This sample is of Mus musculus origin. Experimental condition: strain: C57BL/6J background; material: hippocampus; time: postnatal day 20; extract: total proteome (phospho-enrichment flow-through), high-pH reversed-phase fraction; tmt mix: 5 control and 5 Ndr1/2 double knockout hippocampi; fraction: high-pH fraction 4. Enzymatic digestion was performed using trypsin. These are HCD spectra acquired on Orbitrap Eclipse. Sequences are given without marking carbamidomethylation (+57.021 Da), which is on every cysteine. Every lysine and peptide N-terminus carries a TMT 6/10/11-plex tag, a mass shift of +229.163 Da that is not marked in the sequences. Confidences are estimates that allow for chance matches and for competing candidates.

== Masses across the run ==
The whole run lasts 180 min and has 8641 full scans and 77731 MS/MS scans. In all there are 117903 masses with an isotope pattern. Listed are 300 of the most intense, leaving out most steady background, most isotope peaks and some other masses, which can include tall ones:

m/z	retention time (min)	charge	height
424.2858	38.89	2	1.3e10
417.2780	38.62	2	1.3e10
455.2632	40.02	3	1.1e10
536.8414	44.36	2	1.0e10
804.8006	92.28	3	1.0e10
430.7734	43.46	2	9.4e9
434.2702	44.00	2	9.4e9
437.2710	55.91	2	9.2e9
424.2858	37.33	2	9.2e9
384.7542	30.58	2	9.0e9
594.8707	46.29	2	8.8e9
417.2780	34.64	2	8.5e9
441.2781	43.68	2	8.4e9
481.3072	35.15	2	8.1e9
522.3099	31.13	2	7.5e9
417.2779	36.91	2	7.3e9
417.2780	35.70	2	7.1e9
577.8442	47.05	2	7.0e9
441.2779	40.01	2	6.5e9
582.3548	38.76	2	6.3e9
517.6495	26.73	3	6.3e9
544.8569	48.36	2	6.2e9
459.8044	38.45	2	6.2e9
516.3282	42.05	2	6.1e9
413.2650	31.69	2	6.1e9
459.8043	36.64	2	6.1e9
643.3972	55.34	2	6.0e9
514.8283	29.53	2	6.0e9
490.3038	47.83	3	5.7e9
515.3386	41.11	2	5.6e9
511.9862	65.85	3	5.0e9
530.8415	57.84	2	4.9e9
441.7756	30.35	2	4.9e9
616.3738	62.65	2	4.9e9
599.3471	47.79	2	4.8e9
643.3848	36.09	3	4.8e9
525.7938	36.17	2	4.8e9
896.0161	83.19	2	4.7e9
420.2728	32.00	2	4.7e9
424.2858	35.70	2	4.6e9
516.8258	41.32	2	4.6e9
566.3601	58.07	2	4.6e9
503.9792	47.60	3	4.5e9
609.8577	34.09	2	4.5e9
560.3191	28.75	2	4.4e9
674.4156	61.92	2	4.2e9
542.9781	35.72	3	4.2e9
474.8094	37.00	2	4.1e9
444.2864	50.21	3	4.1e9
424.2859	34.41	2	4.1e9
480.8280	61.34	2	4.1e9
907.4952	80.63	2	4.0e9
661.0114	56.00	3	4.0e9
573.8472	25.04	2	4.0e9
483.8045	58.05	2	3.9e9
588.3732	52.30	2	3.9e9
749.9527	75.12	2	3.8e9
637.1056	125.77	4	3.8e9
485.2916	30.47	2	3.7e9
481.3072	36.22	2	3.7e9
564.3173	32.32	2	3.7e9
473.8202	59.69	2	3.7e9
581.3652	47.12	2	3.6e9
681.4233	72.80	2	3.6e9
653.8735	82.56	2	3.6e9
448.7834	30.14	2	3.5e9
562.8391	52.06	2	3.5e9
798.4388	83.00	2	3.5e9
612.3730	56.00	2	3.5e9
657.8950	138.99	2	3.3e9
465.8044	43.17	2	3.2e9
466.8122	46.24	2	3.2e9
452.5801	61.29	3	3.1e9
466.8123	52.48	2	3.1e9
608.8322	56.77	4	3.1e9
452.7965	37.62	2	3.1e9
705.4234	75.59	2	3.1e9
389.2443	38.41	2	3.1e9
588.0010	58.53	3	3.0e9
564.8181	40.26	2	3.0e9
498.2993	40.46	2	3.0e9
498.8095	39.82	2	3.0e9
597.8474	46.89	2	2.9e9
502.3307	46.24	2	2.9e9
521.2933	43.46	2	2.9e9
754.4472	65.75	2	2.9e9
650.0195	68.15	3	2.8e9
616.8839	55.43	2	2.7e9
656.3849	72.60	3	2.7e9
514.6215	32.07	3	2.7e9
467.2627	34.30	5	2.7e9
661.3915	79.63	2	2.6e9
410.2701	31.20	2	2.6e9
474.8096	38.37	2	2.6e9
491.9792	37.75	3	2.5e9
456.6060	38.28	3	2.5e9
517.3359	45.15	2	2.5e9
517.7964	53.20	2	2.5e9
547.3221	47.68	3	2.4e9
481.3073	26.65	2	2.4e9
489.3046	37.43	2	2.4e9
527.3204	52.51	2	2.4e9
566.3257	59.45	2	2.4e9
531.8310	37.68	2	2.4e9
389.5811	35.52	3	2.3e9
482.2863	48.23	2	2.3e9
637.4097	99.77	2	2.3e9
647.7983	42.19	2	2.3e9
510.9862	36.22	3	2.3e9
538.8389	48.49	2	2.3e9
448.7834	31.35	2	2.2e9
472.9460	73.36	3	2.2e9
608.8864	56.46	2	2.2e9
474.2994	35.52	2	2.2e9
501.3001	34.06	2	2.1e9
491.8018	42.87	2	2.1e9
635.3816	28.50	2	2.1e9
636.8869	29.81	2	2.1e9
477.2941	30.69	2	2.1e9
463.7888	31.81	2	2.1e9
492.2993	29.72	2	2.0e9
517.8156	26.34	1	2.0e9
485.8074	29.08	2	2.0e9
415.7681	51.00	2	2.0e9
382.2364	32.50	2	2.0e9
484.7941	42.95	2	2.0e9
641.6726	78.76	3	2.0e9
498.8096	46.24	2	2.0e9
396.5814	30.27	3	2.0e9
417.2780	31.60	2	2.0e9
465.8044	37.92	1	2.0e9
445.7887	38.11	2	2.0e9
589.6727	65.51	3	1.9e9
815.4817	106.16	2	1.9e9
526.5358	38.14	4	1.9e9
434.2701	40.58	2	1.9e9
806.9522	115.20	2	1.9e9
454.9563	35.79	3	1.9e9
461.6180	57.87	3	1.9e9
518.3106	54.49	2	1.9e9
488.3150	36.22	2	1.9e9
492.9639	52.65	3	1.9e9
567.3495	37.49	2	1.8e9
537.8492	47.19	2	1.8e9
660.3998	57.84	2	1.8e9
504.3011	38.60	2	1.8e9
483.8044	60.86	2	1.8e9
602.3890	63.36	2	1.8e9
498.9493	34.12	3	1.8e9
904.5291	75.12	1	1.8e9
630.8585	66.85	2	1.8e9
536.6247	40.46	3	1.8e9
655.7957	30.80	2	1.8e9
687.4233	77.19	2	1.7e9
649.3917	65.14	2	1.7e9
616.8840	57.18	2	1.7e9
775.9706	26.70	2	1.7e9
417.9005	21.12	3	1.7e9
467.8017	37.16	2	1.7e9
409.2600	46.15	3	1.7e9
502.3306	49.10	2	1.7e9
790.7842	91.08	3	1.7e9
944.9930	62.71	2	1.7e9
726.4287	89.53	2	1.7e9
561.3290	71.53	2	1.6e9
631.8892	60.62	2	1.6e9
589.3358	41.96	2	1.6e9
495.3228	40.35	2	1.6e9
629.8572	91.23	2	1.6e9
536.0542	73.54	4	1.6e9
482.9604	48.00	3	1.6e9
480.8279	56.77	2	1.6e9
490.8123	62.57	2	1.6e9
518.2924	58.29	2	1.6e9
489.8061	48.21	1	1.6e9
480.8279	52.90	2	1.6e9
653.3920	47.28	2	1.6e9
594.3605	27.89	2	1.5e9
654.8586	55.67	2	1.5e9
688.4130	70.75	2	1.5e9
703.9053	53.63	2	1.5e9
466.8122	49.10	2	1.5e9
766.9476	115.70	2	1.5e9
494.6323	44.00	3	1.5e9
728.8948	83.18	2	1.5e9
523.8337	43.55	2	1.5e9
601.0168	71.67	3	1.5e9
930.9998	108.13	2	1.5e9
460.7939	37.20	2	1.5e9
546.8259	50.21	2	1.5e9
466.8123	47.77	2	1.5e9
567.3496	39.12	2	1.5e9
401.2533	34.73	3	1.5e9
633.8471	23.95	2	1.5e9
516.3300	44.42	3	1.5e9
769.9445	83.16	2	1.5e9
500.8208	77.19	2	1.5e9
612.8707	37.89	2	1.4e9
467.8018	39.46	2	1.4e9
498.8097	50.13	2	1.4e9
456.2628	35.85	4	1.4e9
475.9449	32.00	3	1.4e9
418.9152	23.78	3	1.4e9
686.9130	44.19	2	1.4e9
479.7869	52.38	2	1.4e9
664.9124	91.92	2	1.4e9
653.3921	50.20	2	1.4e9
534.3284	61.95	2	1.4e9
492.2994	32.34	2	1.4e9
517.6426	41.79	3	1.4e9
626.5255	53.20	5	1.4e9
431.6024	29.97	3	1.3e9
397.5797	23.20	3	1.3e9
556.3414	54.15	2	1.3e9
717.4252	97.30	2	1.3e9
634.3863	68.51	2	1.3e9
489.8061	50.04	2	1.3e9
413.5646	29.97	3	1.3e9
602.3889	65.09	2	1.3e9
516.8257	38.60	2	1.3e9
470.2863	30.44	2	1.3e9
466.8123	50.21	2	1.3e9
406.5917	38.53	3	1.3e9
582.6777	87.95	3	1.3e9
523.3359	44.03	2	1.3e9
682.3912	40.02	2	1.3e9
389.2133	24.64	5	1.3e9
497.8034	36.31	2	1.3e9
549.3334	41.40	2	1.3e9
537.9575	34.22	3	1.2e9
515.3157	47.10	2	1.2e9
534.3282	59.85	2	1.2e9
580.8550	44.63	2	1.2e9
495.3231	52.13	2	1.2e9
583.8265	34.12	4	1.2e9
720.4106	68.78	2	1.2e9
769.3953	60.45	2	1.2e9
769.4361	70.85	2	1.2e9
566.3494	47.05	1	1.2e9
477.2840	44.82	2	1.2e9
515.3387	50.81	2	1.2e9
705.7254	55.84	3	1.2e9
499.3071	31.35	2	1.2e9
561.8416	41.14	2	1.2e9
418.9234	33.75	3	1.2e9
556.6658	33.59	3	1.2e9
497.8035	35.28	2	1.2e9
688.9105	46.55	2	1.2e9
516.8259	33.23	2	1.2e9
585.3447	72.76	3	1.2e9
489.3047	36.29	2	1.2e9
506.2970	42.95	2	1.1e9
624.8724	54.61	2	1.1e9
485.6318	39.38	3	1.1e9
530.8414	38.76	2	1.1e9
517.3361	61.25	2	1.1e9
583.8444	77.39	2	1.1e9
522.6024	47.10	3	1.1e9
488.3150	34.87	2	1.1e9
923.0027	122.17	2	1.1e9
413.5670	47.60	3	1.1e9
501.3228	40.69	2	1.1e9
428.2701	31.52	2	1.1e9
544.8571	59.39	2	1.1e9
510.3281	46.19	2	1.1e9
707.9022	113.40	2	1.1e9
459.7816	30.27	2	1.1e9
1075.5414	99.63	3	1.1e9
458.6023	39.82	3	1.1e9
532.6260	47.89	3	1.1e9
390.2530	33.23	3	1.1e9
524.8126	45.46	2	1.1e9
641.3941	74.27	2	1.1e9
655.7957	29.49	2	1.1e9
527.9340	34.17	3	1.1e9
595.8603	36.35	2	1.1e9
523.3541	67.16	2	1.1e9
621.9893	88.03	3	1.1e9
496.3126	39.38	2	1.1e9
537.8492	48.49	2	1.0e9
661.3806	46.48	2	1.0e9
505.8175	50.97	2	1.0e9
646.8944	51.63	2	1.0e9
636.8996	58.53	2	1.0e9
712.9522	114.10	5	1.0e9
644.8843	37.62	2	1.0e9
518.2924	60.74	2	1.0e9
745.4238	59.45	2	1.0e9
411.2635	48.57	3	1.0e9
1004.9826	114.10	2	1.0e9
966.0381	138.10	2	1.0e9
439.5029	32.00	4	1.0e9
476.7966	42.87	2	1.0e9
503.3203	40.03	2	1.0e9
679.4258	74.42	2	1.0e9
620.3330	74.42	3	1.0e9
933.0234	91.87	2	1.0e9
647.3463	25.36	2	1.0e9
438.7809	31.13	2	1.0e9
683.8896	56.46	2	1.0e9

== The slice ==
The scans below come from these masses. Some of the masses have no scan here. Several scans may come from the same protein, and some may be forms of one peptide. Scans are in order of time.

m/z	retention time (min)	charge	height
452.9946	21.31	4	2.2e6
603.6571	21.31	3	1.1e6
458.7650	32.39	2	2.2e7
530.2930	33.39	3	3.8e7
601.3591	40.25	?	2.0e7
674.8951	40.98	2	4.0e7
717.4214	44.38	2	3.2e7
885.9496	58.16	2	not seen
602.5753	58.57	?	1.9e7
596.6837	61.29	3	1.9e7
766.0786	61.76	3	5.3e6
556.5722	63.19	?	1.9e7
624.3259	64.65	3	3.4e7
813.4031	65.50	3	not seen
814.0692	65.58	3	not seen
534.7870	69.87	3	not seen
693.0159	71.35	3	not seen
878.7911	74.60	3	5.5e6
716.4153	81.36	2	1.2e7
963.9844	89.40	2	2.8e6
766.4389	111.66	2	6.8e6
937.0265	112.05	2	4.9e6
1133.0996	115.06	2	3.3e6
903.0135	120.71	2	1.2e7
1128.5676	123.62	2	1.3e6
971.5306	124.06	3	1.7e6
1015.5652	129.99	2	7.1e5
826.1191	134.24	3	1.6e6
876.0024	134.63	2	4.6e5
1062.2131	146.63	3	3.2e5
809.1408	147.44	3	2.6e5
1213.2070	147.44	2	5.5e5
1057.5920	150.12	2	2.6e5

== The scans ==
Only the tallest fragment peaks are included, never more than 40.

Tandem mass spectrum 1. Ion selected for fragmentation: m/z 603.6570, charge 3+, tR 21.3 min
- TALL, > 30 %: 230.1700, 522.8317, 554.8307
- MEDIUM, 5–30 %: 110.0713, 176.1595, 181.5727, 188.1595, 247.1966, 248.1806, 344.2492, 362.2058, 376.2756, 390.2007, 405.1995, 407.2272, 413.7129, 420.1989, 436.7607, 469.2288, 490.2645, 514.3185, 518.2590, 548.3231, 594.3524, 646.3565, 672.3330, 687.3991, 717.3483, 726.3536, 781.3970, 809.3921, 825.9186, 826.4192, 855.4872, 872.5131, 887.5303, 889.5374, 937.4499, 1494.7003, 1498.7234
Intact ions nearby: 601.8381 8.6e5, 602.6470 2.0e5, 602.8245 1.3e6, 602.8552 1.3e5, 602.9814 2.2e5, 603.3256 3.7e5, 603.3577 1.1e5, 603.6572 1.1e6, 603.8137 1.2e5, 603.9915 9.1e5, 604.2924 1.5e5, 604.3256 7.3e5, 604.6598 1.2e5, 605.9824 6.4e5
Matched peaks:
  110.0713 immonium H
  230.1700 cleaved tag
  362.2058 a1
  376.2756 y1
  390.2007 b1
  405.1995 b5^2+
  420.1989 int. QPGH
  436.7607 y6^2+
  469.2288 b6^2+
  490.2645 a2
  518.2590 b2
  548.3231 y3
  646.3565 y10^2+
  672.3330 b4
  687.3991 y4-17
  717.3483 b11^2+
  781.3970 a5
  809.3921 b5
  855.4872 y6-17
  872.5131 y6
  937.4499 b6
Putative peptide: CQPGHQPARGDK, 0.99
Source protein: Ephrin type-B receptor 6 (Ephb6, O08644)

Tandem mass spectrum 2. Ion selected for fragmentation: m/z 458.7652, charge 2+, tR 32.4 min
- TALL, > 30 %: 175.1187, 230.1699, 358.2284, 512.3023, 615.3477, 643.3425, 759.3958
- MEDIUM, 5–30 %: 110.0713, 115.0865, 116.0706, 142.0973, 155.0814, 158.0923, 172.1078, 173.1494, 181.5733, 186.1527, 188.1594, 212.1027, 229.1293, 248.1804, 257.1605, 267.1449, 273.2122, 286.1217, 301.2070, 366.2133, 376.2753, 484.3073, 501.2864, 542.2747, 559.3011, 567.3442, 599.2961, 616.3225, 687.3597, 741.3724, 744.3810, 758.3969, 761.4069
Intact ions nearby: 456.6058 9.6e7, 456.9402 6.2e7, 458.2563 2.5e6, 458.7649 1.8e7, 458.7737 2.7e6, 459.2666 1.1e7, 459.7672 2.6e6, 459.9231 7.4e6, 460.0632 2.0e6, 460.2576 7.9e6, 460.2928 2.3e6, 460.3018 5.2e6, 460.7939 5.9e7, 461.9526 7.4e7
Matched peaks:
  155.0814 int. GP
  158.0923 y1-17
  175.1187 y1
  212.1027 int. GPG
  230.1699 cleaved tag
  257.1605 y2-17
  273.2122 a1
  286.1217 int. PGM
  301.2070 b1
  358.2284 b2
  484.3073 a4
  512.3023 b4
  542.2747 y5-17
  559.3011 y5
  599.2961 y6-17
  615.3477 a5
  616.3225 y6
  643.3425 b5
Putative peptide: AGPGMVR, 0.99
Source protein: Microtubule-associated protein RP/EB family member 1 (Mapre1, Q61166)

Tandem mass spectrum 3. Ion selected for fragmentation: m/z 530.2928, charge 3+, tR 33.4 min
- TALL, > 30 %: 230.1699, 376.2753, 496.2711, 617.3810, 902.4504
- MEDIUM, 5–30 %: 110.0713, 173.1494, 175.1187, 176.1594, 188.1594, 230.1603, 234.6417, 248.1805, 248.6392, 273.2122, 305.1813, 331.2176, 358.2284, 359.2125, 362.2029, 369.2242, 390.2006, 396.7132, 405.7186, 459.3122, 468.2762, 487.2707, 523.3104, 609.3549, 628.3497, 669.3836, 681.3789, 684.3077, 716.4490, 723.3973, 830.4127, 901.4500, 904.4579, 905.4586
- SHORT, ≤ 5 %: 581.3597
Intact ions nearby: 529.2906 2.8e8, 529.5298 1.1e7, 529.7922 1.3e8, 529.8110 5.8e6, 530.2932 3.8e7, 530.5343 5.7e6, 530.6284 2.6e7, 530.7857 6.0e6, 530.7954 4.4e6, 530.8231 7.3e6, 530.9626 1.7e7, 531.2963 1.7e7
Matched peaks:
  230.1699 cleaved tag
  273.2122 a1
  362.2029 y4^2+
  376.2753 y1
  396.7132 y5-18^2+
  405.7186 y5^2+
  523.3104 y2
  723.3973 y4
Putative peptide: ATTYLSEAM(ox)K, 0.90
Source protein: Nuclear receptor-binding factor 2 (Nrbf2, Q8VCQ3)

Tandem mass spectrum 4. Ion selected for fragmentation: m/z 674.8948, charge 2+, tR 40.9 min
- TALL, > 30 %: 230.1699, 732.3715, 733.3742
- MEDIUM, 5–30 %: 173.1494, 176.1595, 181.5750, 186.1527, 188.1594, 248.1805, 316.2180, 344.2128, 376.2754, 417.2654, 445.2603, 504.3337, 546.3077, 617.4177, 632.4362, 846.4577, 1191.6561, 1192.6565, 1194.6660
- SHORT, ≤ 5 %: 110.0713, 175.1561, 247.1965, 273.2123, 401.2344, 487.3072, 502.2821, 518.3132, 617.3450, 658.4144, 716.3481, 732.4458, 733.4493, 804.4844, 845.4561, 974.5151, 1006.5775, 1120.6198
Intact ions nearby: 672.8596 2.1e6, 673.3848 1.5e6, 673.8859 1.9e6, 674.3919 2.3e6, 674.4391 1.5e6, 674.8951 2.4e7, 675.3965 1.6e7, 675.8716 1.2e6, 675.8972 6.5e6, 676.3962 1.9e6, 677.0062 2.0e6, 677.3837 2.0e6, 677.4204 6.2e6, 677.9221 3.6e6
Matched peaks:
  230.1699 cleaved tag
  316.2180 a1
  344.2128 b1
  376.2754 y1
  417.2654 a2
  445.2603 b2
  487.3072 y2-17
  504.3337 y2
  518.3132 a3
  546.3077 b3
  617.3450 b4
  617.4177 y3
  732.3715 b5
  732.4458 y4
  845.4561 b6
Putative peptide: NTTADLQK, 0.99
Source protein: Hepatoma-derived growth factor-related protein 3 (Hdgfl3, Q9JMG7)

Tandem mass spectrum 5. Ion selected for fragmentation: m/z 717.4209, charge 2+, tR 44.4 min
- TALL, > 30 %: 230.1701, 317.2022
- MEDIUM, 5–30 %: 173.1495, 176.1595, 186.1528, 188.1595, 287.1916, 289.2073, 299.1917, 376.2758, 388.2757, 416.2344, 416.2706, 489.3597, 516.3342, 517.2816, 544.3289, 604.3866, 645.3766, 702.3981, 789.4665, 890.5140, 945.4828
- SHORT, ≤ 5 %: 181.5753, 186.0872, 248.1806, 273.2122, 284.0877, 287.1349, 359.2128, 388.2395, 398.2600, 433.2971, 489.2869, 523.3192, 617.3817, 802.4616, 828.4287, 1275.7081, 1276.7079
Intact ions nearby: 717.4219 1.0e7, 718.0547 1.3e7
Matched peaks:
  186.0872 int. GQ
  230.1701 cleaved tag
  287.1349 int. QTG
  289.2073 a1
  317.2022 b1
  376.2758 y1
  388.2757 a2
  398.2600 b2-18
  416.2706 b2
  489.3597 y2
  516.3342 a3
  544.3289 b3
  604.3866 y3
  617.3817 a4
  645.3766 b4
  702.3981 b5
  789.4665 y5
  890.5140 y6
  945.4828 b7
Putative peptide: SVQTGQDLK, 0.99
Source protein: Translation initiation factor eIF2B subunit alpha (Eif2b1, Q99LC8)

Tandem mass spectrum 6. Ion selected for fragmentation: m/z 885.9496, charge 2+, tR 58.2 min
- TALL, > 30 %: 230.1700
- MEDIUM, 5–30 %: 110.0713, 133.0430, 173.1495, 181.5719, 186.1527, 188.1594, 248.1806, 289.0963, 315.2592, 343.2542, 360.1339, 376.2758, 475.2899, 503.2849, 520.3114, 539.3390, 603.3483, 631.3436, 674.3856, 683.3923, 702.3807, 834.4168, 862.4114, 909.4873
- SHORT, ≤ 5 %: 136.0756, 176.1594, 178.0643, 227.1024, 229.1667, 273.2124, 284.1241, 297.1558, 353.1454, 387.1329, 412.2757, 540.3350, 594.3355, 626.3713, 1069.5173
Matched peaks:
  133.0430 immonium C(cam)
  136.0756 immonium Y
  227.1024 int. PE
  230.1700 cleaved tag
  284.1241 int. PEG
  289.0963 int. CQ
  315.2592 a1
  343.2542 b1
  360.1339 int. CQA
  376.2758 y1
  387.1329 int. CPE
  475.2899 a2
  503.2849 b2
  539.3390 y2
  603.3483 a3
  626.3713 y3
  631.3436 b3
  674.3856 a4
  683.3923 y4
  702.3807 b4
  834.4168 a5
  862.4114 b5
  909.4873 y6
  1069.5173 y7
Putative peptide: LCQACPEGSYK, 0.99
Source protein: Ephrin type-B receptor 6 (Ephb6, O08644)

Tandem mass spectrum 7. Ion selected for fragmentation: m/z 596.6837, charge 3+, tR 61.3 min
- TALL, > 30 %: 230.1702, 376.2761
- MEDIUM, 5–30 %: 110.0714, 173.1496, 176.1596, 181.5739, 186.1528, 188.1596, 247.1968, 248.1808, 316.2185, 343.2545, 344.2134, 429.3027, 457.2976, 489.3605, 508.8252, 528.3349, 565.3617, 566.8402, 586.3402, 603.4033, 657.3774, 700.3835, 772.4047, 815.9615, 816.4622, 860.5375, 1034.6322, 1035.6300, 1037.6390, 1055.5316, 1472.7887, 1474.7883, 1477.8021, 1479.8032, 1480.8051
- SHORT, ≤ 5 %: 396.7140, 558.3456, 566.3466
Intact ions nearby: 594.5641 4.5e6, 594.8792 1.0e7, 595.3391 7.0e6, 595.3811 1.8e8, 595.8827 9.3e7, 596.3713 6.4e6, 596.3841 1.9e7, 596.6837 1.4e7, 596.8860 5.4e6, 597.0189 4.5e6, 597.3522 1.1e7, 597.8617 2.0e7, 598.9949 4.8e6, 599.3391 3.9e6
Matched peaks:
  230.1702 cleaved tag
  316.2185 a1
  344.2134 b1
  376.2761 y1
  429.3027 a2
  457.2976 b2
  489.3605 y2
  508.8252 y7^2+
  528.3349 b3
  603.4033 y3
  657.3774 b4
  772.4047 b5
  860.5375 y6
  1055.5316 b8-17
Putative peptide: NLAEDRSGINLK, 0.99
Source protein: Gephyrin (Gphn, Q8BUV3)

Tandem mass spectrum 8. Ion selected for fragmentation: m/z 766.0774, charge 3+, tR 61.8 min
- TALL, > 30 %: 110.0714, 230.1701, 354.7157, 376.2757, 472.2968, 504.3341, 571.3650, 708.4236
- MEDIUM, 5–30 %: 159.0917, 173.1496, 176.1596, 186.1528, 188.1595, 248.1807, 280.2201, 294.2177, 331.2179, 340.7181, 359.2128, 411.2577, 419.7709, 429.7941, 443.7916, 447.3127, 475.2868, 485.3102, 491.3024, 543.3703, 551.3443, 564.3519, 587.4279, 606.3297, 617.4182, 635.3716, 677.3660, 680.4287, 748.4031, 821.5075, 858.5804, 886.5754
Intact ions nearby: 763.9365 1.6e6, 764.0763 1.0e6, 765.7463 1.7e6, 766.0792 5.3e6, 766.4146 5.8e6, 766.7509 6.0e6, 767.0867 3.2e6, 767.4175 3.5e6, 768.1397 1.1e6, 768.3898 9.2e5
Matched peaks:
  159.0917 immonium W
  230.1701 cleaved tag
  294.2177 b1^2+
  376.2757 y1
  443.7916 b4^2+
  491.3024 y2
  587.4279 b1
  606.3297 y3
  677.3660 y4
  748.4031 y5
  858.5804 a4
  886.5754 b4
Putative peptide: KLGEM(ox)WNNTAADDK, 0.99
Source protein: High mobility group protein B1 (Hmgb1, P63158)

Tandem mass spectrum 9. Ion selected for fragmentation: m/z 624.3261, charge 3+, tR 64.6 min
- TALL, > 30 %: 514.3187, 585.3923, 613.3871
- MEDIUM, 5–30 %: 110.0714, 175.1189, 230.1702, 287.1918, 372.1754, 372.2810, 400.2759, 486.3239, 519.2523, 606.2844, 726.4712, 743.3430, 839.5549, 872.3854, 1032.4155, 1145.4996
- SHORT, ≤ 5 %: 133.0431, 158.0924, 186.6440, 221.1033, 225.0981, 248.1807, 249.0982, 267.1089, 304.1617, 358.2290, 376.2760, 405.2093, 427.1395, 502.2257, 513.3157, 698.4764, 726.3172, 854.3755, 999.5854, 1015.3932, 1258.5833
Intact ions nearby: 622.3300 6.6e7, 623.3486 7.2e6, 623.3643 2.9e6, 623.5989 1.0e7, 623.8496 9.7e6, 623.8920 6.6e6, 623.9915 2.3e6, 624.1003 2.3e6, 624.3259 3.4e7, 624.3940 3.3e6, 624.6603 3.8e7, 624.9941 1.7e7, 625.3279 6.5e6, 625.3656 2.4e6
Matched peaks:
  110.0714 immonium H
  133.0431 immonium C(cam)
  158.0924 y1-17
  175.1189 y1
  225.0981 int. HS
  230.1702 cleaved tag
  249.0982 int. EH-18
  267.1089 int. EH
  287.1918 b1
  304.1617 y2
  372.1754 y6^2+
  372.2810 a2
  400.2759 b2
  405.2093 y3
  427.1395 int. CEH
  486.3239 a3
  502.2257 y4-17
  514.3187 b3
  519.2523 y4
  585.3923 a4
  606.2844 y5
  613.3871 b4
  698.4764 a5
  726.3172 y6-17
  726.4712 b5
  743.3430 y6
  839.5549 b6
  854.3755 y7-18
  872.3854 y7
  999.5854 b7
  1015.3932 y8-17
  1032.4155 y8
  1145.4996 y9
  1258.5833 y10
Putative peptide: GINVILCEHSNTER, 0.99
Source protein: NIF3-like protein 1 (Nif3l1, Q9EQ80)

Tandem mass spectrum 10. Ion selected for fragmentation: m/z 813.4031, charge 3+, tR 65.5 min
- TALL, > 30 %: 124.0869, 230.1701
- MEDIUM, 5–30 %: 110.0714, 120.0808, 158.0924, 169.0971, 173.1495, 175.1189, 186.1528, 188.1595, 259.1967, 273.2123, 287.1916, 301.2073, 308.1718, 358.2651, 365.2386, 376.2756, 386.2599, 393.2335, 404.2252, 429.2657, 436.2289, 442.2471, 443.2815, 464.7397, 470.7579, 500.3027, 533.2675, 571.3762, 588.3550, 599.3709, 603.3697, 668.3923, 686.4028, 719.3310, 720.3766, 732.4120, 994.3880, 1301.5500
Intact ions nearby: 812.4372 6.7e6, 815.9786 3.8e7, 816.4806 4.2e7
Matched peaks:
  120.0808 immonium F
  158.0924 y1-17
  169.0971 int. PA
  175.1189 y1
  230.1701 cleaved tag
  259.1967 a1
  287.1916 b1
  358.2651 a2
  386.2599 b2
  404.2252 y3
  443.2815 b3
  500.3027 b4
  533.2675 y4
  571.3762 a5
  599.3709 b5
  668.3923 b6-18
  686.4028 b6
  719.3310 y6
  994.3880 y8
  1301.5500 y11-17
Putative peptide: GVGGVSVTSFPARCDGEEQTR, 0.99
Source protein: NIF3-like protein 1 (Nif3l1, Q9EQ80)

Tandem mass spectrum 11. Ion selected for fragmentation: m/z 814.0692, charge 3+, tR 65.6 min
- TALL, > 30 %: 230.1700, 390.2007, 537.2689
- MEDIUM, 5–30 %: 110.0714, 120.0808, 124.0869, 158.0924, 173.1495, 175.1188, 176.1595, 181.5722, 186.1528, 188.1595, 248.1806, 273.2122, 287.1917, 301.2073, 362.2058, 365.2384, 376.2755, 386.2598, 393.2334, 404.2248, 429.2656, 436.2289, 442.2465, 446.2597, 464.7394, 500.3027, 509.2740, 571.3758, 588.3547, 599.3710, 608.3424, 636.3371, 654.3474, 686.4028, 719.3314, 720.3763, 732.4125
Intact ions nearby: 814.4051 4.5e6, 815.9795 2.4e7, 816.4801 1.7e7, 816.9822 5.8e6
Matched peaks:
  120.0808 immonium F
  158.0924 y1-17
  175.1188 y1
  230.1700 cleaved tag
  287.1917 b1
  386.2598 b2
  404.2248 y3
  500.3027 b4
  571.3758 a5
  599.3710 b5
  686.4028 b6
  719.3314 y6
Putative peptide: GVGGVSVTSFPARCDGEEQTR picked at isotope +2, 0.90
Source protein: NIF3-like protein 1 (Nif3l1, Q9EQ80)

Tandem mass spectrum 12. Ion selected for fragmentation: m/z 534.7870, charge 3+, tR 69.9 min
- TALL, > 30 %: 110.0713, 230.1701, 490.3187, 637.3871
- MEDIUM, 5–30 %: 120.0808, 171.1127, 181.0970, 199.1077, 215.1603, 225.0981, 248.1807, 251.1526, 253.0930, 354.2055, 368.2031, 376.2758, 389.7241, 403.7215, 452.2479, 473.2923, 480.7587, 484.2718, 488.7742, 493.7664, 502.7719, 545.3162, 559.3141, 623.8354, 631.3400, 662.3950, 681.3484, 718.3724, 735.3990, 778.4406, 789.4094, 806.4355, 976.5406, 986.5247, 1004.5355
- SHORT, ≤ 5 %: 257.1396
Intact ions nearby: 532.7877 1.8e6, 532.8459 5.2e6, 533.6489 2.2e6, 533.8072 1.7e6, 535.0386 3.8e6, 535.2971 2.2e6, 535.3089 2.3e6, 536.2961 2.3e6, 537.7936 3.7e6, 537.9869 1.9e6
Matched peaks: nothing assigned
Putative peptide: unidentified

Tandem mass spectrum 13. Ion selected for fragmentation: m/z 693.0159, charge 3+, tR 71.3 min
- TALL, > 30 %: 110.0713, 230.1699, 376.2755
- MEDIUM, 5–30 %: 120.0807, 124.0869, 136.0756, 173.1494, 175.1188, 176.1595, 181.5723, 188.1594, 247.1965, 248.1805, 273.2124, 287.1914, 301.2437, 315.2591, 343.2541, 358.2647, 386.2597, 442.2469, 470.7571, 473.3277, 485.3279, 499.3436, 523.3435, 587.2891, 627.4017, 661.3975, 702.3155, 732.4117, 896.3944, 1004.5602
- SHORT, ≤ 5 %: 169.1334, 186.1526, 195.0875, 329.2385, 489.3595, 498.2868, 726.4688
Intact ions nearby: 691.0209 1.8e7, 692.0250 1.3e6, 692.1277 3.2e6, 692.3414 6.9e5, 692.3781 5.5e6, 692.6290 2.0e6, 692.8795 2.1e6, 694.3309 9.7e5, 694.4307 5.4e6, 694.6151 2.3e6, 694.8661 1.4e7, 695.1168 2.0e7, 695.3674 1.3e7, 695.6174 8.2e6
Matched peaks:
  110.0713 immonium H
  136.0756 immonium Y
  175.1188 y1
  230.1699 cleaved tag
  287.1914 b1
  358.2647 a2
  386.2597 b2
  499.3436 b3
  587.2891 y6-64
  627.4017 b4
  702.3155 y7-64
  726.4688 b5
  896.3944 y9-64
  1004.5602 b7
Putative peptide: GVIQVYDLGHDGQGM(ox)SR, 0.90
Source protein: Nuclear pore complex protein Nup155 (Nup155, Q99P88)

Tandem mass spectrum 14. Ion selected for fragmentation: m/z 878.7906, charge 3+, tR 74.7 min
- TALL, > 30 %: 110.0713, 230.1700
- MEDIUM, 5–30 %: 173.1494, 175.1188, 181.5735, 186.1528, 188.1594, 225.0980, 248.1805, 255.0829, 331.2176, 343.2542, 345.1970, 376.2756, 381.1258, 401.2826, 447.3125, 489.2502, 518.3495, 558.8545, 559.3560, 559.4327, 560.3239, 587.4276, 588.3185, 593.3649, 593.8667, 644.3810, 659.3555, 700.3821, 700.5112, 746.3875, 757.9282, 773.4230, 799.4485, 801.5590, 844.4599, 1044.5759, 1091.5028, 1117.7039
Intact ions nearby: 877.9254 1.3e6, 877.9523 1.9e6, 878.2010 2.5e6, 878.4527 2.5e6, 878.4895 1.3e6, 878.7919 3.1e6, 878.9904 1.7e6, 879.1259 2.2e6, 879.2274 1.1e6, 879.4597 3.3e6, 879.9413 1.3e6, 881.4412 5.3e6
Matched peaks:
  110.0713 immonium H
  230.1700 cleaved tag
  345.1970 b1
  376.2756 y1
  447.3125 y2
  489.2502 b3
  518.3495 y3
  560.3239 a4
  588.3185 b4
  659.3555 b5
  746.3875 b6
  1091.5028 b9
Putative peptide: DSGVASTEDSSSSHITAAALAAK, 0.90
Source protein: Gephyrin (Gphn, Q8BUV3)

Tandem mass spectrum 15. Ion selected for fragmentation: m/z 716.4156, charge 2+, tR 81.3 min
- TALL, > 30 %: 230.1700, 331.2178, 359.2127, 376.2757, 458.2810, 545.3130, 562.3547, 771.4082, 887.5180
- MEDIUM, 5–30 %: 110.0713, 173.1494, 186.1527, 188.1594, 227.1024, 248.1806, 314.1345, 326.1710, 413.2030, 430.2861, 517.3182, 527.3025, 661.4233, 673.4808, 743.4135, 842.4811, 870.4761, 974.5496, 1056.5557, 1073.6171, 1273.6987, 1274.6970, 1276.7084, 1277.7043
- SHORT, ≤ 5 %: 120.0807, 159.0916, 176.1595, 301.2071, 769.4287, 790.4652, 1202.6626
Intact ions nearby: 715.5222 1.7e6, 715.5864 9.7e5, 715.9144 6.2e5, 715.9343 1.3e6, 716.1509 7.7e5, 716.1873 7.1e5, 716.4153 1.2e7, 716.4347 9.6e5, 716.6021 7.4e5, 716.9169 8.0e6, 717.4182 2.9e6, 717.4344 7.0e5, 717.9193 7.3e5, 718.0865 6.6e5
Matched peaks:
  159.0916 immonium W
  227.1024 int. PE
  230.1700 cleaved tag
  314.1345 int. SPE
  326.1710 int. PEV
  331.2178 a1
  359.2127 b1
  376.2757 y1
  413.2030 int. VSPE
  430.2861 a2
  458.2810 b2
  517.3182 a3
  527.3025 b3-18
  545.3130 b3
  562.3547 y2
  661.4233 y3
  743.4135 a5
  771.4082 b5
  790.4652 y4
  842.4811 a6
  870.4761 b6
  887.5180 y5
  974.5496 y6
  1056.5557 b7
  1073.6171 y7
Putative peptide: EVSPEVWK, 0.99
Source protein: Acylglycerol kinase, mitochondrial (Agk, Q9ESW4)

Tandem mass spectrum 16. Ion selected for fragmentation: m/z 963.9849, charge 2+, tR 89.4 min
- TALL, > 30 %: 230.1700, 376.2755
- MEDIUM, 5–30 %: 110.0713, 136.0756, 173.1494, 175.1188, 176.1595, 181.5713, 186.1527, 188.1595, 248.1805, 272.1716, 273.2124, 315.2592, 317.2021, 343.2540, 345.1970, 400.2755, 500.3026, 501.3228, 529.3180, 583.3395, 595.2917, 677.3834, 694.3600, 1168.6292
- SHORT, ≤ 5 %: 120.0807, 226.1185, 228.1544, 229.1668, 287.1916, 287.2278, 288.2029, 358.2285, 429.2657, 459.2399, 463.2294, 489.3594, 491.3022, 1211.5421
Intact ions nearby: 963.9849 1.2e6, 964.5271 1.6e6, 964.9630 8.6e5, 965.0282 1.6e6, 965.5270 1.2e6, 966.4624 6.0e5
Matched peaks:
  230.1700 cleaved tag
  315.2592 a1
  343.2540 b1
  376.2755 y1
  400.2755 b2
  491.3022 y2
  501.3228 a3
  529.3180 b3
Putative peptide: LGEMW(kyn)NNTAADDK, 0.35; or something else, 0.65
Source protein: High mobility group protein B1 (Hmgb1, P63158), if the peptide is right

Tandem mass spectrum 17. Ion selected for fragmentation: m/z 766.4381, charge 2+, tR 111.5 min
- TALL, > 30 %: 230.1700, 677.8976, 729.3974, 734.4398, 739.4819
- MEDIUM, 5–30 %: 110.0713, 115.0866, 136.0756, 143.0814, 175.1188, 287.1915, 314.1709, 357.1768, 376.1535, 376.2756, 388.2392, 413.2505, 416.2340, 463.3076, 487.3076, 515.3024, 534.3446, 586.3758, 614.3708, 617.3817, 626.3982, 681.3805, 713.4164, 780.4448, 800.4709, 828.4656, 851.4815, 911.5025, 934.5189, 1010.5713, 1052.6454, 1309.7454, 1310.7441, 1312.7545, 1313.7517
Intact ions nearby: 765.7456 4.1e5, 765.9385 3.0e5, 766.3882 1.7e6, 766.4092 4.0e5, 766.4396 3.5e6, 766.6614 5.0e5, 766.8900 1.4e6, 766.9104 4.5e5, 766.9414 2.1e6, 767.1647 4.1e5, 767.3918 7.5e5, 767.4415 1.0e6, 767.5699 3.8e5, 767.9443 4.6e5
Matched peaks:
  230.1700 cleaved tag
  287.1915 b1
  314.1709 int. VVD
  388.2392 a2
  416.2340 b2
  487.3076 a3
  515.3024 b3
  586.3758 a4
  614.3708 b4
  729.3974 b5
  734.4398 precursor-64^2+
  739.4819 y7-64
  800.4709 a6
  828.4656 b6
  911.5025 b7-64
  1010.5713 b8-64
  1052.6454 y10-64
Putative peptide: GEVVDVM(ox)VIGRL, 0.99
Source protein: Gephyrin (Gphn, Q8BUV3)

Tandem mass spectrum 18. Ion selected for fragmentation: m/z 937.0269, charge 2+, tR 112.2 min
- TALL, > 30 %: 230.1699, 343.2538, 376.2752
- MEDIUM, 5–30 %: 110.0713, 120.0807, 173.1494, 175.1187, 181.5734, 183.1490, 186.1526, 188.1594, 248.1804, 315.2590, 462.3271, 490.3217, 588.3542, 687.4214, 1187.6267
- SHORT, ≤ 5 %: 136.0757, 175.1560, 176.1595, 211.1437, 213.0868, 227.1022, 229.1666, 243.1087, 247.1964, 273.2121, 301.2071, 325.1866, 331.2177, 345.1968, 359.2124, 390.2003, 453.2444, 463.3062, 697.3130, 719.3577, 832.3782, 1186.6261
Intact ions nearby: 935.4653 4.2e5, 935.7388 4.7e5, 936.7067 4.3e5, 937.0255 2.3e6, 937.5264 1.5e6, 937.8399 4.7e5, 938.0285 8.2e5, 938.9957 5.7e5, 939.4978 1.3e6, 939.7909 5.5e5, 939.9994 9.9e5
Matched peaks:
  120.0807 immonium F
  230.1699 cleaved tag
  315.2590 a1
  325.1866 int. PLN
  343.2538 b1
  376.2752 y1
  453.2444 int. PLNQ
  462.3271 a2
  490.3217 b2
  588.3542 y3
  687.4214 y4
  697.3130 int. PLNQED
  1186.6261 b8
Putative peptide: LFPLNQEDVPDK, 0.90
Source protein: Translation initiation factor eIF2B subunit alpha (Eif2b1, Q99LC8)

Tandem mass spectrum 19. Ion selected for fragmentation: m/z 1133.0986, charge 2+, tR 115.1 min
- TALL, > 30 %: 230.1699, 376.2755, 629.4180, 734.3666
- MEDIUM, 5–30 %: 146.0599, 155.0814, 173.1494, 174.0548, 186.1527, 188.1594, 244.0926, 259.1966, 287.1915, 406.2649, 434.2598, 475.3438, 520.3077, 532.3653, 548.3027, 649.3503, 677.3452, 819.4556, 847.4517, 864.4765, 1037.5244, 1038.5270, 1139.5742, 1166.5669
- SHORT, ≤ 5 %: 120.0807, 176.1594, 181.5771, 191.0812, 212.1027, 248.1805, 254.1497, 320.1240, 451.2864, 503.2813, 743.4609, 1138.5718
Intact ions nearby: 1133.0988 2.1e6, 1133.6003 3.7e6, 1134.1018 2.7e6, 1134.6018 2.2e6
Matched peaks:
  120.0807 immonium F
  155.0814 int. PG
  212.1027 int. NP
  230.1699 cleaved tag
  244.0926 int. NE
  254.1497 int. PGV
  259.1966 a1
  287.1915 b1
  320.1240 int. W(kyn)E
  376.2755 y1
  406.2649 a2
  434.2598 b2
  475.3438 y2
  520.3077 a3
  532.3653 y3
  548.3027 b3
  629.4180 y4
  649.3503 a4
  677.3452 b4
  734.3666 b5
  743.4609 y5
  819.4556 a6
  847.4517 b6
  1037.5244 b7
  1038.5270 b7 isotope
  1138.5718 a8
  1139.5742 a8 isotope
  1166.5669 b8
Putative peptide: GFNEGLW(kyn)EIENNPGVK, 0.90
Source protein: Hepatoma-derived growth factor-related protein 3 (Hdgfl3, Q9JMG7)

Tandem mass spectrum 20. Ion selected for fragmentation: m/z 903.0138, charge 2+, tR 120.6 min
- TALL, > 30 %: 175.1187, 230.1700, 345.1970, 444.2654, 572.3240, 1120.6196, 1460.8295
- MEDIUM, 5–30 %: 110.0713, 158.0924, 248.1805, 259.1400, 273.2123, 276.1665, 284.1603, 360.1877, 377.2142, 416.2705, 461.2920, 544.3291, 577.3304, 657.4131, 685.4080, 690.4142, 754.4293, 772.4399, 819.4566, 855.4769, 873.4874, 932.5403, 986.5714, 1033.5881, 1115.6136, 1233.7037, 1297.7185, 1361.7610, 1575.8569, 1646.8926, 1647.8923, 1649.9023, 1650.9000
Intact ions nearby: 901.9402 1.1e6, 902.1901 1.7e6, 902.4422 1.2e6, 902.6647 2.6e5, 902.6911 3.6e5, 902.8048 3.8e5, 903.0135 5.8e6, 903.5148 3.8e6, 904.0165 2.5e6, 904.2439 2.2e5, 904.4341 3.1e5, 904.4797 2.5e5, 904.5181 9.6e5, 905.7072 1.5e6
Matched peaks:
  158.0924 y1-17
  175.1187 y1
  230.1700 cleaved tag
  259.1400 y2-17
  276.1665 y2
  345.1970 b1
  360.1877 y3-17
  377.2142 y3
  416.2705 a2
  444.2654 b2
  544.3291 a3
  572.3240 b3
  577.3304 y5
  657.4131 a4
  685.4080 b4
  690.4142 y6
  754.4293 b5-18
  772.4399 b5
  819.4566 y7
  855.4769 b6-18
  873.4874 b6
  932.5403 y8
  986.5714 b7
  1033.5881 y9
  1115.6136 b8
  1120.6196 y10
  1233.7037 y11
  1297.7185 b10-18
  1361.7610 y12
  1460.8295 y13
Putative peptide: DVQLSTIELSITTR, 0.99
Source protein: Acylglycerol kinase, mitochondrial (Agk, Q9ESW4)

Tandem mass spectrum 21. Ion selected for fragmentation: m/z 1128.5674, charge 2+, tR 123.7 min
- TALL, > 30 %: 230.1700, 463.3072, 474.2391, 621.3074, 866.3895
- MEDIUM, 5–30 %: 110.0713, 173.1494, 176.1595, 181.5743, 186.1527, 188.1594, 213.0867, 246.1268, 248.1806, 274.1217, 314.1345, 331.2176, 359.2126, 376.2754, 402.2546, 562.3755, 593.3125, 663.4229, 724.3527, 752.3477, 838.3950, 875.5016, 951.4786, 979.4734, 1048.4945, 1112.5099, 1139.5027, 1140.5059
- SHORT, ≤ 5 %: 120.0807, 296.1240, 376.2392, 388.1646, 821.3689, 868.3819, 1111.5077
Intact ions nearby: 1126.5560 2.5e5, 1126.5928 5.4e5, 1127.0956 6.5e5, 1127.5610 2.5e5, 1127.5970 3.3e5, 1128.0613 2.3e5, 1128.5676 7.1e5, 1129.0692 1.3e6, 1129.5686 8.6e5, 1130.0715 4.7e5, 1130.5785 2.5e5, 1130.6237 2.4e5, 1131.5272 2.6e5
Matched peaks:
  120.0807 immonium F
  213.0867 int. PD
  230.1700 cleaved tag
  246.1268 int. IC-28
  274.1217 int. IC
  296.1240 int. PDT-18
  314.1345 int. PDT
  331.2176 a1
  359.2126 b1
  376.2754 y1
  388.1646 int. NIC
  463.3072 y2
  474.2391 b2
  562.3755 y3
  593.3125 a3
  621.3074 b3
  663.4229 y4
  724.3527 a4
  752.3477 b4
  838.3950 a5
  866.3895 b5
  875.5016 y6
  951.4786 a6
  979.4734 b6
  1111.5077 a7
  1139.5027 b7
  1140.5059 b7 isotope
Putative peptide: EDFMNICIEPDTVSK, 0.99
Source protein: Acylglycerol kinase, mitochondrial (Agk, Q9ESW4)

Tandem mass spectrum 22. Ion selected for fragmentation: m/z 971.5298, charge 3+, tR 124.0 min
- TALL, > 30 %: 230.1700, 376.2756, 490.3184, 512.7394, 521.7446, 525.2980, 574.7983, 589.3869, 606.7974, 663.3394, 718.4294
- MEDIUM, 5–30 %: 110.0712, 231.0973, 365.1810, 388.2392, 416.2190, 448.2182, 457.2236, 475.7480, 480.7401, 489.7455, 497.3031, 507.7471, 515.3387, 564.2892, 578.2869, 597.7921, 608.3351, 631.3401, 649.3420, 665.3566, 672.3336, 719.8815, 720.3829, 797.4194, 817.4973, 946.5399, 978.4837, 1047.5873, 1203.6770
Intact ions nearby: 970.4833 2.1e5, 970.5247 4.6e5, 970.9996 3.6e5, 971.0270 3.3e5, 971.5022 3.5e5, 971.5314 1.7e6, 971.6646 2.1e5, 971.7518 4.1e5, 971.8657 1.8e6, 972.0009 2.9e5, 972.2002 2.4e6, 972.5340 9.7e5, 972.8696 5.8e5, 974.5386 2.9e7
Matched peaks:
  110.0712 immonium H
  230.1700 cleaved tag
  231.0973 int. TE
  365.1810 b5^2+
  376.2756 y1
  388.2392 b2
  448.2182 b7-18^2+
  457.2236 b7^2+
  490.3184 y2
  497.3031 a3
  512.7394 b8-18^2+
  521.7446 b8^2+
  525.2980 b3
  578.2869 b9^2+
  589.3869 y3
  597.7921 b10-18^2+
  606.7974 b10^2+
  608.3351 b4-64
  663.3394 b11^2+
  665.3566 b5-64
  672.3336 b4
  718.4294 y4
  719.8815 b12^2+
  720.3829 b12^2+ isotope
  817.4973 y5
  946.5399 y6
  978.4837 b8-64
  1047.5873 y7
  1203.6770 y9
Putative peptide: GTHM(ox)GPSEIGLLATVGVTEVEVNK, 0.99
Source protein: Gephyrin (Gphn, Q8BUV3)

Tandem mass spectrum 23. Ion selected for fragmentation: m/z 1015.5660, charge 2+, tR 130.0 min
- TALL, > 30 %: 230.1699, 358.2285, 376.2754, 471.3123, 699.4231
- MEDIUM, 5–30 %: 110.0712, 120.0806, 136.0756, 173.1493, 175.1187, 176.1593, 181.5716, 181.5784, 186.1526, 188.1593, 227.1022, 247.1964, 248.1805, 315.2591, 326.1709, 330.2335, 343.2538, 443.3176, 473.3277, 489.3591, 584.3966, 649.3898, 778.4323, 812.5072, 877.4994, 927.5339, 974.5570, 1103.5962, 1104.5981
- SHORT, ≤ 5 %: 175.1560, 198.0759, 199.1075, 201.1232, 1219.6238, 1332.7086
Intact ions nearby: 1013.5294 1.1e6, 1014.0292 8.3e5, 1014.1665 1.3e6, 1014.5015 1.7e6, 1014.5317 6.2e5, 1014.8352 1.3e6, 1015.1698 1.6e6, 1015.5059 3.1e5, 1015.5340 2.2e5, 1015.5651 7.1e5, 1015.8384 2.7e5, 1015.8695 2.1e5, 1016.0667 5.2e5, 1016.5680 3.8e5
Matched peaks:
  199.1075 int. PE-28
  227.1022 int. PE
  230.1699 cleaved tag
  326.1709 int. LDP
  330.2335 a1
  358.2285 b1
  376.2754 y1
  443.3176 a2
  471.3123 b2
  489.3591 y2
  584.3966 b3
  649.3898 y3
  699.4231 b4
  778.4323 y4
  812.5072 b5
  877.4994 y5
  927.5339 b6
  1103.5962 y7
Putative peptide: QLLDLDPEVECLK, 0.99
Source protein: Golgi phosphoprotein 3 (Golph3, Q9CRA5)

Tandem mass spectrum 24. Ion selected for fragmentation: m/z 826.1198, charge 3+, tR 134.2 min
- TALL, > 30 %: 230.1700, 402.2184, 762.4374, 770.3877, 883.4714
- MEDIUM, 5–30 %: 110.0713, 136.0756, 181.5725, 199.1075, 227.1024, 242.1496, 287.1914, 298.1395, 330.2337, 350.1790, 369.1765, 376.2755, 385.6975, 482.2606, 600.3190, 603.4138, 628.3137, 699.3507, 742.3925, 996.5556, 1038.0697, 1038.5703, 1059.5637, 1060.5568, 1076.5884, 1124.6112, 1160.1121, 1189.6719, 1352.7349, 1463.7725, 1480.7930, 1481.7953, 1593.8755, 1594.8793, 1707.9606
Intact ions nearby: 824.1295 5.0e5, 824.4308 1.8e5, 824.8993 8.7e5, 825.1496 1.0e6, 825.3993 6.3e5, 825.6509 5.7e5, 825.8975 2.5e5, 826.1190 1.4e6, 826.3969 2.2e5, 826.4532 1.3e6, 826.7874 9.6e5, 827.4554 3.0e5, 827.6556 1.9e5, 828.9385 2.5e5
Matched peaks:
  136.0756 immonium Y
  199.1075 int. PE-28
  227.1024 int. PE
  230.1700 cleaved tag
  242.1496 int. IQ
  287.1914 b1
  298.1395 int. PEA
  369.1765 int. PEAA
  376.2755 y1
  402.2184 b2
  482.2606 int. PEAAL
  600.3190 a4
  603.4138 y3
  628.3137 b4
  699.3507 b5
  742.3925 a6
  770.3877 b6
  883.4714 b7
  996.5556 b8
  1038.0697 y16^2+
  1038.5703 y16^2+ isotope
  1059.5637 y7-17
  1076.5884 y7
  1124.6112 b9
  1189.6719 y8
  1352.7349 y9
  1463.7725 y10-17
  1480.7930 y10
  1481.7953 y10 isotope
  1593.8755 y11
  1594.8793 y11 isotope
Putative peptide: GDPEAALIQYLTNEEARK, 0.99
Source protein: RNA-binding protein 27 (Rbm27, Q5SFM8)

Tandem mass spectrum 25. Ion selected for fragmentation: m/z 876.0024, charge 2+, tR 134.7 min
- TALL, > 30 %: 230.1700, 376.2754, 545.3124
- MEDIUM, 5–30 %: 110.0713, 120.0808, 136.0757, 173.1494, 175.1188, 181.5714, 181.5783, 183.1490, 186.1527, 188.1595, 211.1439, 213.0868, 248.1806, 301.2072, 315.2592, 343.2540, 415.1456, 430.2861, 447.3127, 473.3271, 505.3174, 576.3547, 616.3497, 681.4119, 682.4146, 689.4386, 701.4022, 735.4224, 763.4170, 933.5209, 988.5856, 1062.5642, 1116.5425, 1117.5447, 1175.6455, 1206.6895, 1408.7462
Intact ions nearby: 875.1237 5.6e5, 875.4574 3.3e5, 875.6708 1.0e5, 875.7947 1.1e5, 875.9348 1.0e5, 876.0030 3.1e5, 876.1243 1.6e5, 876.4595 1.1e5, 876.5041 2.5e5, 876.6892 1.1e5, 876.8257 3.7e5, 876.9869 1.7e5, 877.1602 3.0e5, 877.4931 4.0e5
Matched peaks:
  120.0808 immonium F
  230.1700 cleaved tag
  315.2592 a1
  343.2540 b1
  376.2754 y1
  430.2861 b2
  505.3174 y2
  545.3124 b3
  576.3547 y3
  616.3497 b4
  689.4386 y4
  735.4224 a5
  763.4170 b5
  933.5209 b7
  988.5856 y7
  1062.5642 b8
  1175.6455 b9
  1206.6895 y9
  1408.7462 y11
Putative peptide: LSDAFLGELAEK, 0.99
Source protein: ATPase family, AAA domain containing 2B (Atad2b, E9Q166)

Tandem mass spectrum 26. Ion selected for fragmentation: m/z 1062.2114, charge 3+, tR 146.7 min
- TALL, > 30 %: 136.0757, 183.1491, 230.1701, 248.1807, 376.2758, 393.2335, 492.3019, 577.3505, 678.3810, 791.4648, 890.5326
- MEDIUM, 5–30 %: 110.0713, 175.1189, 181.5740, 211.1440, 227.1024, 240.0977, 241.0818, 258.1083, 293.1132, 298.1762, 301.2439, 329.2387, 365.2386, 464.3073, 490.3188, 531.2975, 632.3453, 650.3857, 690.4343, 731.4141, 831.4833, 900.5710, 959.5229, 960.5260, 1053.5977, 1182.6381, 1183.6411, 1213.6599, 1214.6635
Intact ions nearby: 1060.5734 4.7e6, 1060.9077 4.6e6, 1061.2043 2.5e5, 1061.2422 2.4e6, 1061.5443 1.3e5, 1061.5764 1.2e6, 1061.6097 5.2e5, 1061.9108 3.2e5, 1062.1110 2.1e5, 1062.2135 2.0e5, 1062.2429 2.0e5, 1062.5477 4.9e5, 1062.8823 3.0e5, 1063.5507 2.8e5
Matched peaks: nothing assigned
Putative peptide: no reliable match

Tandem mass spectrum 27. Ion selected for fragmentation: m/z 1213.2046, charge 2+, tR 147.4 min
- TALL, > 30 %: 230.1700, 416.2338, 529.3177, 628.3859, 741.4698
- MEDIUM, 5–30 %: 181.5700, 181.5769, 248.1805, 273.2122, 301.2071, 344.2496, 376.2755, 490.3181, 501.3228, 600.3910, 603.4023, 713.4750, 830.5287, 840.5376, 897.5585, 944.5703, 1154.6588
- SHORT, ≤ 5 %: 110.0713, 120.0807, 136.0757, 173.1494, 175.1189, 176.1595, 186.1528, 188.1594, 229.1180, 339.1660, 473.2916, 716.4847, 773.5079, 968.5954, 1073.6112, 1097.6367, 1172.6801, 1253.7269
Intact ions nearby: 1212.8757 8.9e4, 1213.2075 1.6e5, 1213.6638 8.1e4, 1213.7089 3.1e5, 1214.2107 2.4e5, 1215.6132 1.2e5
Matched peaks:
  229.1180 int. DL
  230.1700 cleaved tag
  273.2122 a1
  301.2071 b1
  376.2755 y1
  416.2338 b2
  473.2916 y2-17
  490.3181 y2
  501.3228 a3
  529.3177 b3
  600.3910 a4
  603.4023 y3
  628.3859 b4
  713.4750 a5
  716.4847 y4
  741.4698 b5
  773.5079 y5
  830.5287 y6
  840.5376 b6
  897.5585 b7
  944.5703 y7
  968.5954 b8
  1073.6112 y8
  1097.6367 b9
  1154.6588 b10
  1172.6801 y9
  1253.7269 b11
Putative peptide: ADLVIVGAEGVVENGGIINK, 0.99
Source protein: Translation initiation factor eIF2B subunit alpha (Eif2b1, Q99LC8)

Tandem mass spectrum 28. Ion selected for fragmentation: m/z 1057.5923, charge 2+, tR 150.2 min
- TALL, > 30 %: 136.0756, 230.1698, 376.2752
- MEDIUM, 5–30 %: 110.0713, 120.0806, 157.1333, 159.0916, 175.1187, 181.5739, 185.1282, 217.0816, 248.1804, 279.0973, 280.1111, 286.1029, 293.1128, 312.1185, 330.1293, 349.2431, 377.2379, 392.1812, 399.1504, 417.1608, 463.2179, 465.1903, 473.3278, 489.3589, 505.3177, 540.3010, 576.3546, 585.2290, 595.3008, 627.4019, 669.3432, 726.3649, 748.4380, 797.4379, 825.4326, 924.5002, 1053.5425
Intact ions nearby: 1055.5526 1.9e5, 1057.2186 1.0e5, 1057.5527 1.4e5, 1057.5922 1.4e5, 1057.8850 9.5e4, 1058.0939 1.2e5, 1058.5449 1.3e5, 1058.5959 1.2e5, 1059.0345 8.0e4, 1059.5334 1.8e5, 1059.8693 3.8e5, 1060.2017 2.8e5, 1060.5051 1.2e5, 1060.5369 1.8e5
Matched peaks:
  120.0806 immonium F
  136.0756 immonium Y
  230.1698 cleaved tag
  349.2431 a1
  376.2752 y1
  377.2379 b1
  505.3177 y2
  540.3010 b2
  576.3546 y3
  669.3432 b3
  726.3649 b4
  748.4380 y5
  797.4379 a5
  825.4326 b5
  924.5002 b6
  1053.5425 b7
Putative peptide: FYEGVVELSLTAAEK, 0.99
Source protein: Nuclear pore complex protein Nup155 (Nup155, Q99P88)

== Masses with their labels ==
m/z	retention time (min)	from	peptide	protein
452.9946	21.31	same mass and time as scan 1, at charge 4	CQPGHQPARGDK	Ephb6
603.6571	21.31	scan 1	CQPGHQPARGDK	Ephb6
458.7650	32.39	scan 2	AGPGMVR	Mapre1
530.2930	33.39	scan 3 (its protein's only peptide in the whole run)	ATTYLSEAM(ox)K	Nrbf2 (rests on one peptide)
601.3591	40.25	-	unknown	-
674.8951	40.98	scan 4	NTTADLQK	Hdgfl3
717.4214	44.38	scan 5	SVQTGQDLK	Eif2b1
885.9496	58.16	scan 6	LCQACPEGSYK	Ephb6
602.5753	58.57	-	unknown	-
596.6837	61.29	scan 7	NLAEDRSGINLK	Gphn
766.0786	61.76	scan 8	KLGEM(ox)WNNTAADDK	Hmgb1
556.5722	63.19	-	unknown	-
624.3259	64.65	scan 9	GINVILCEHSNTER	Nif3l1
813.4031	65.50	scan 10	GVGGVSVTSFPARCDGEEQTR	Nif3l1
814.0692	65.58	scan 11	GVGGVSVTSFPARCDGEEQTR picked at isotope +2	Nif3l1
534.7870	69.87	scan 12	unknown	-
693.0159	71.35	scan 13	GVIQVYDLGHDGQGM(ox)SR	Nup155
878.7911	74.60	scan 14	DSGVASTEDSSSSHITAAALAAK	Gphn
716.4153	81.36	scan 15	EVSPEVWK	Agk
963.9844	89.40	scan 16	LGEMW(kyn)NNTAADDK (only a guess)	Hmgb1, if the peptide is right
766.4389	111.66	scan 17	GEVVDVM(ox)VIGRL	Gphn
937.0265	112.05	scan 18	LFPLNQEDVPDK	Eif2b1
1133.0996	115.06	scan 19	GFNEGLW(kyn)EIENNPGVK	Hdgfl3
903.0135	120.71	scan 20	DVQLSTIELSITTR	Agk
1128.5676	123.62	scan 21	EDFMNICIEPDTVSK	Agk
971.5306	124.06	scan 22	GTHM(ox)GPSEIGLLATVGVTEVEVNK	Gphn
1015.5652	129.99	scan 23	QLLDLDPEVECLK	Golph3
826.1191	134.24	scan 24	GDPEAALIQYLTNEEARK	Rbm27
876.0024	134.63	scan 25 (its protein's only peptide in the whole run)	LSDAFLGELAEK	Atad2b (rests on one peptide)
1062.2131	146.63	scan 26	unknown	-
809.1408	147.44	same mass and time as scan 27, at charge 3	ADLVIVGAEGVVENGGIINK	Eif2b1
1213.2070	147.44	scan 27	ADLVIVGAEGVVENGGIINK	Eif2b1
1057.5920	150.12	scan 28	FYEGVVELSLTAAEK	Nup155

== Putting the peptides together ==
- Scans 1 and 6: 2 peptides of Ephrin type-B receptor 6 (Ephb6, O08644). These scans cover residues 296-318 of its 1014 residues.
- Scans 4 and 19: 2 peptides of Hepatoma-derived growth factor-related protein 3 (Hdgfl3, Q9JMG7). These scans cover residues 80-95 and 190-197 of its 202 residues.
- Scans 5, 18 and 27: 3 peptides of Translation initiation factor eIF2B subunit alpha (Eif2b1, Q99LC8). These scans cover residues 190-209, 238-249 and 259-267 of its 305 residues.
- Scans 7, 14, 17 and 22: 4 peptides of Gephyrin (Gphn, Q8BUV3). These scans cover residues 29-40, 221-243, 507-530 and 758-769 of its 769 residues.
- Scans 9, 10 and 11: 2 peptides of NIF3-like protein 1 (Nif3l1, Q9EQ80). These scans cover residues 187-207 and 330-343 of its 376 residues.
- Scans 13 and 28: 2 peptides of Nuclear pore complex protein Nup155 (Nup155, Q99P88). These scans cover residues 298-314 and 925-939 of its 1391 residues.
- Scans 15, 20 and 21: 3 peptides of Acylglycerol kinase, mitochondrial (Agk, Q9ESW4). These scans cover residues 296-317 and 327-341 of its 421 residues.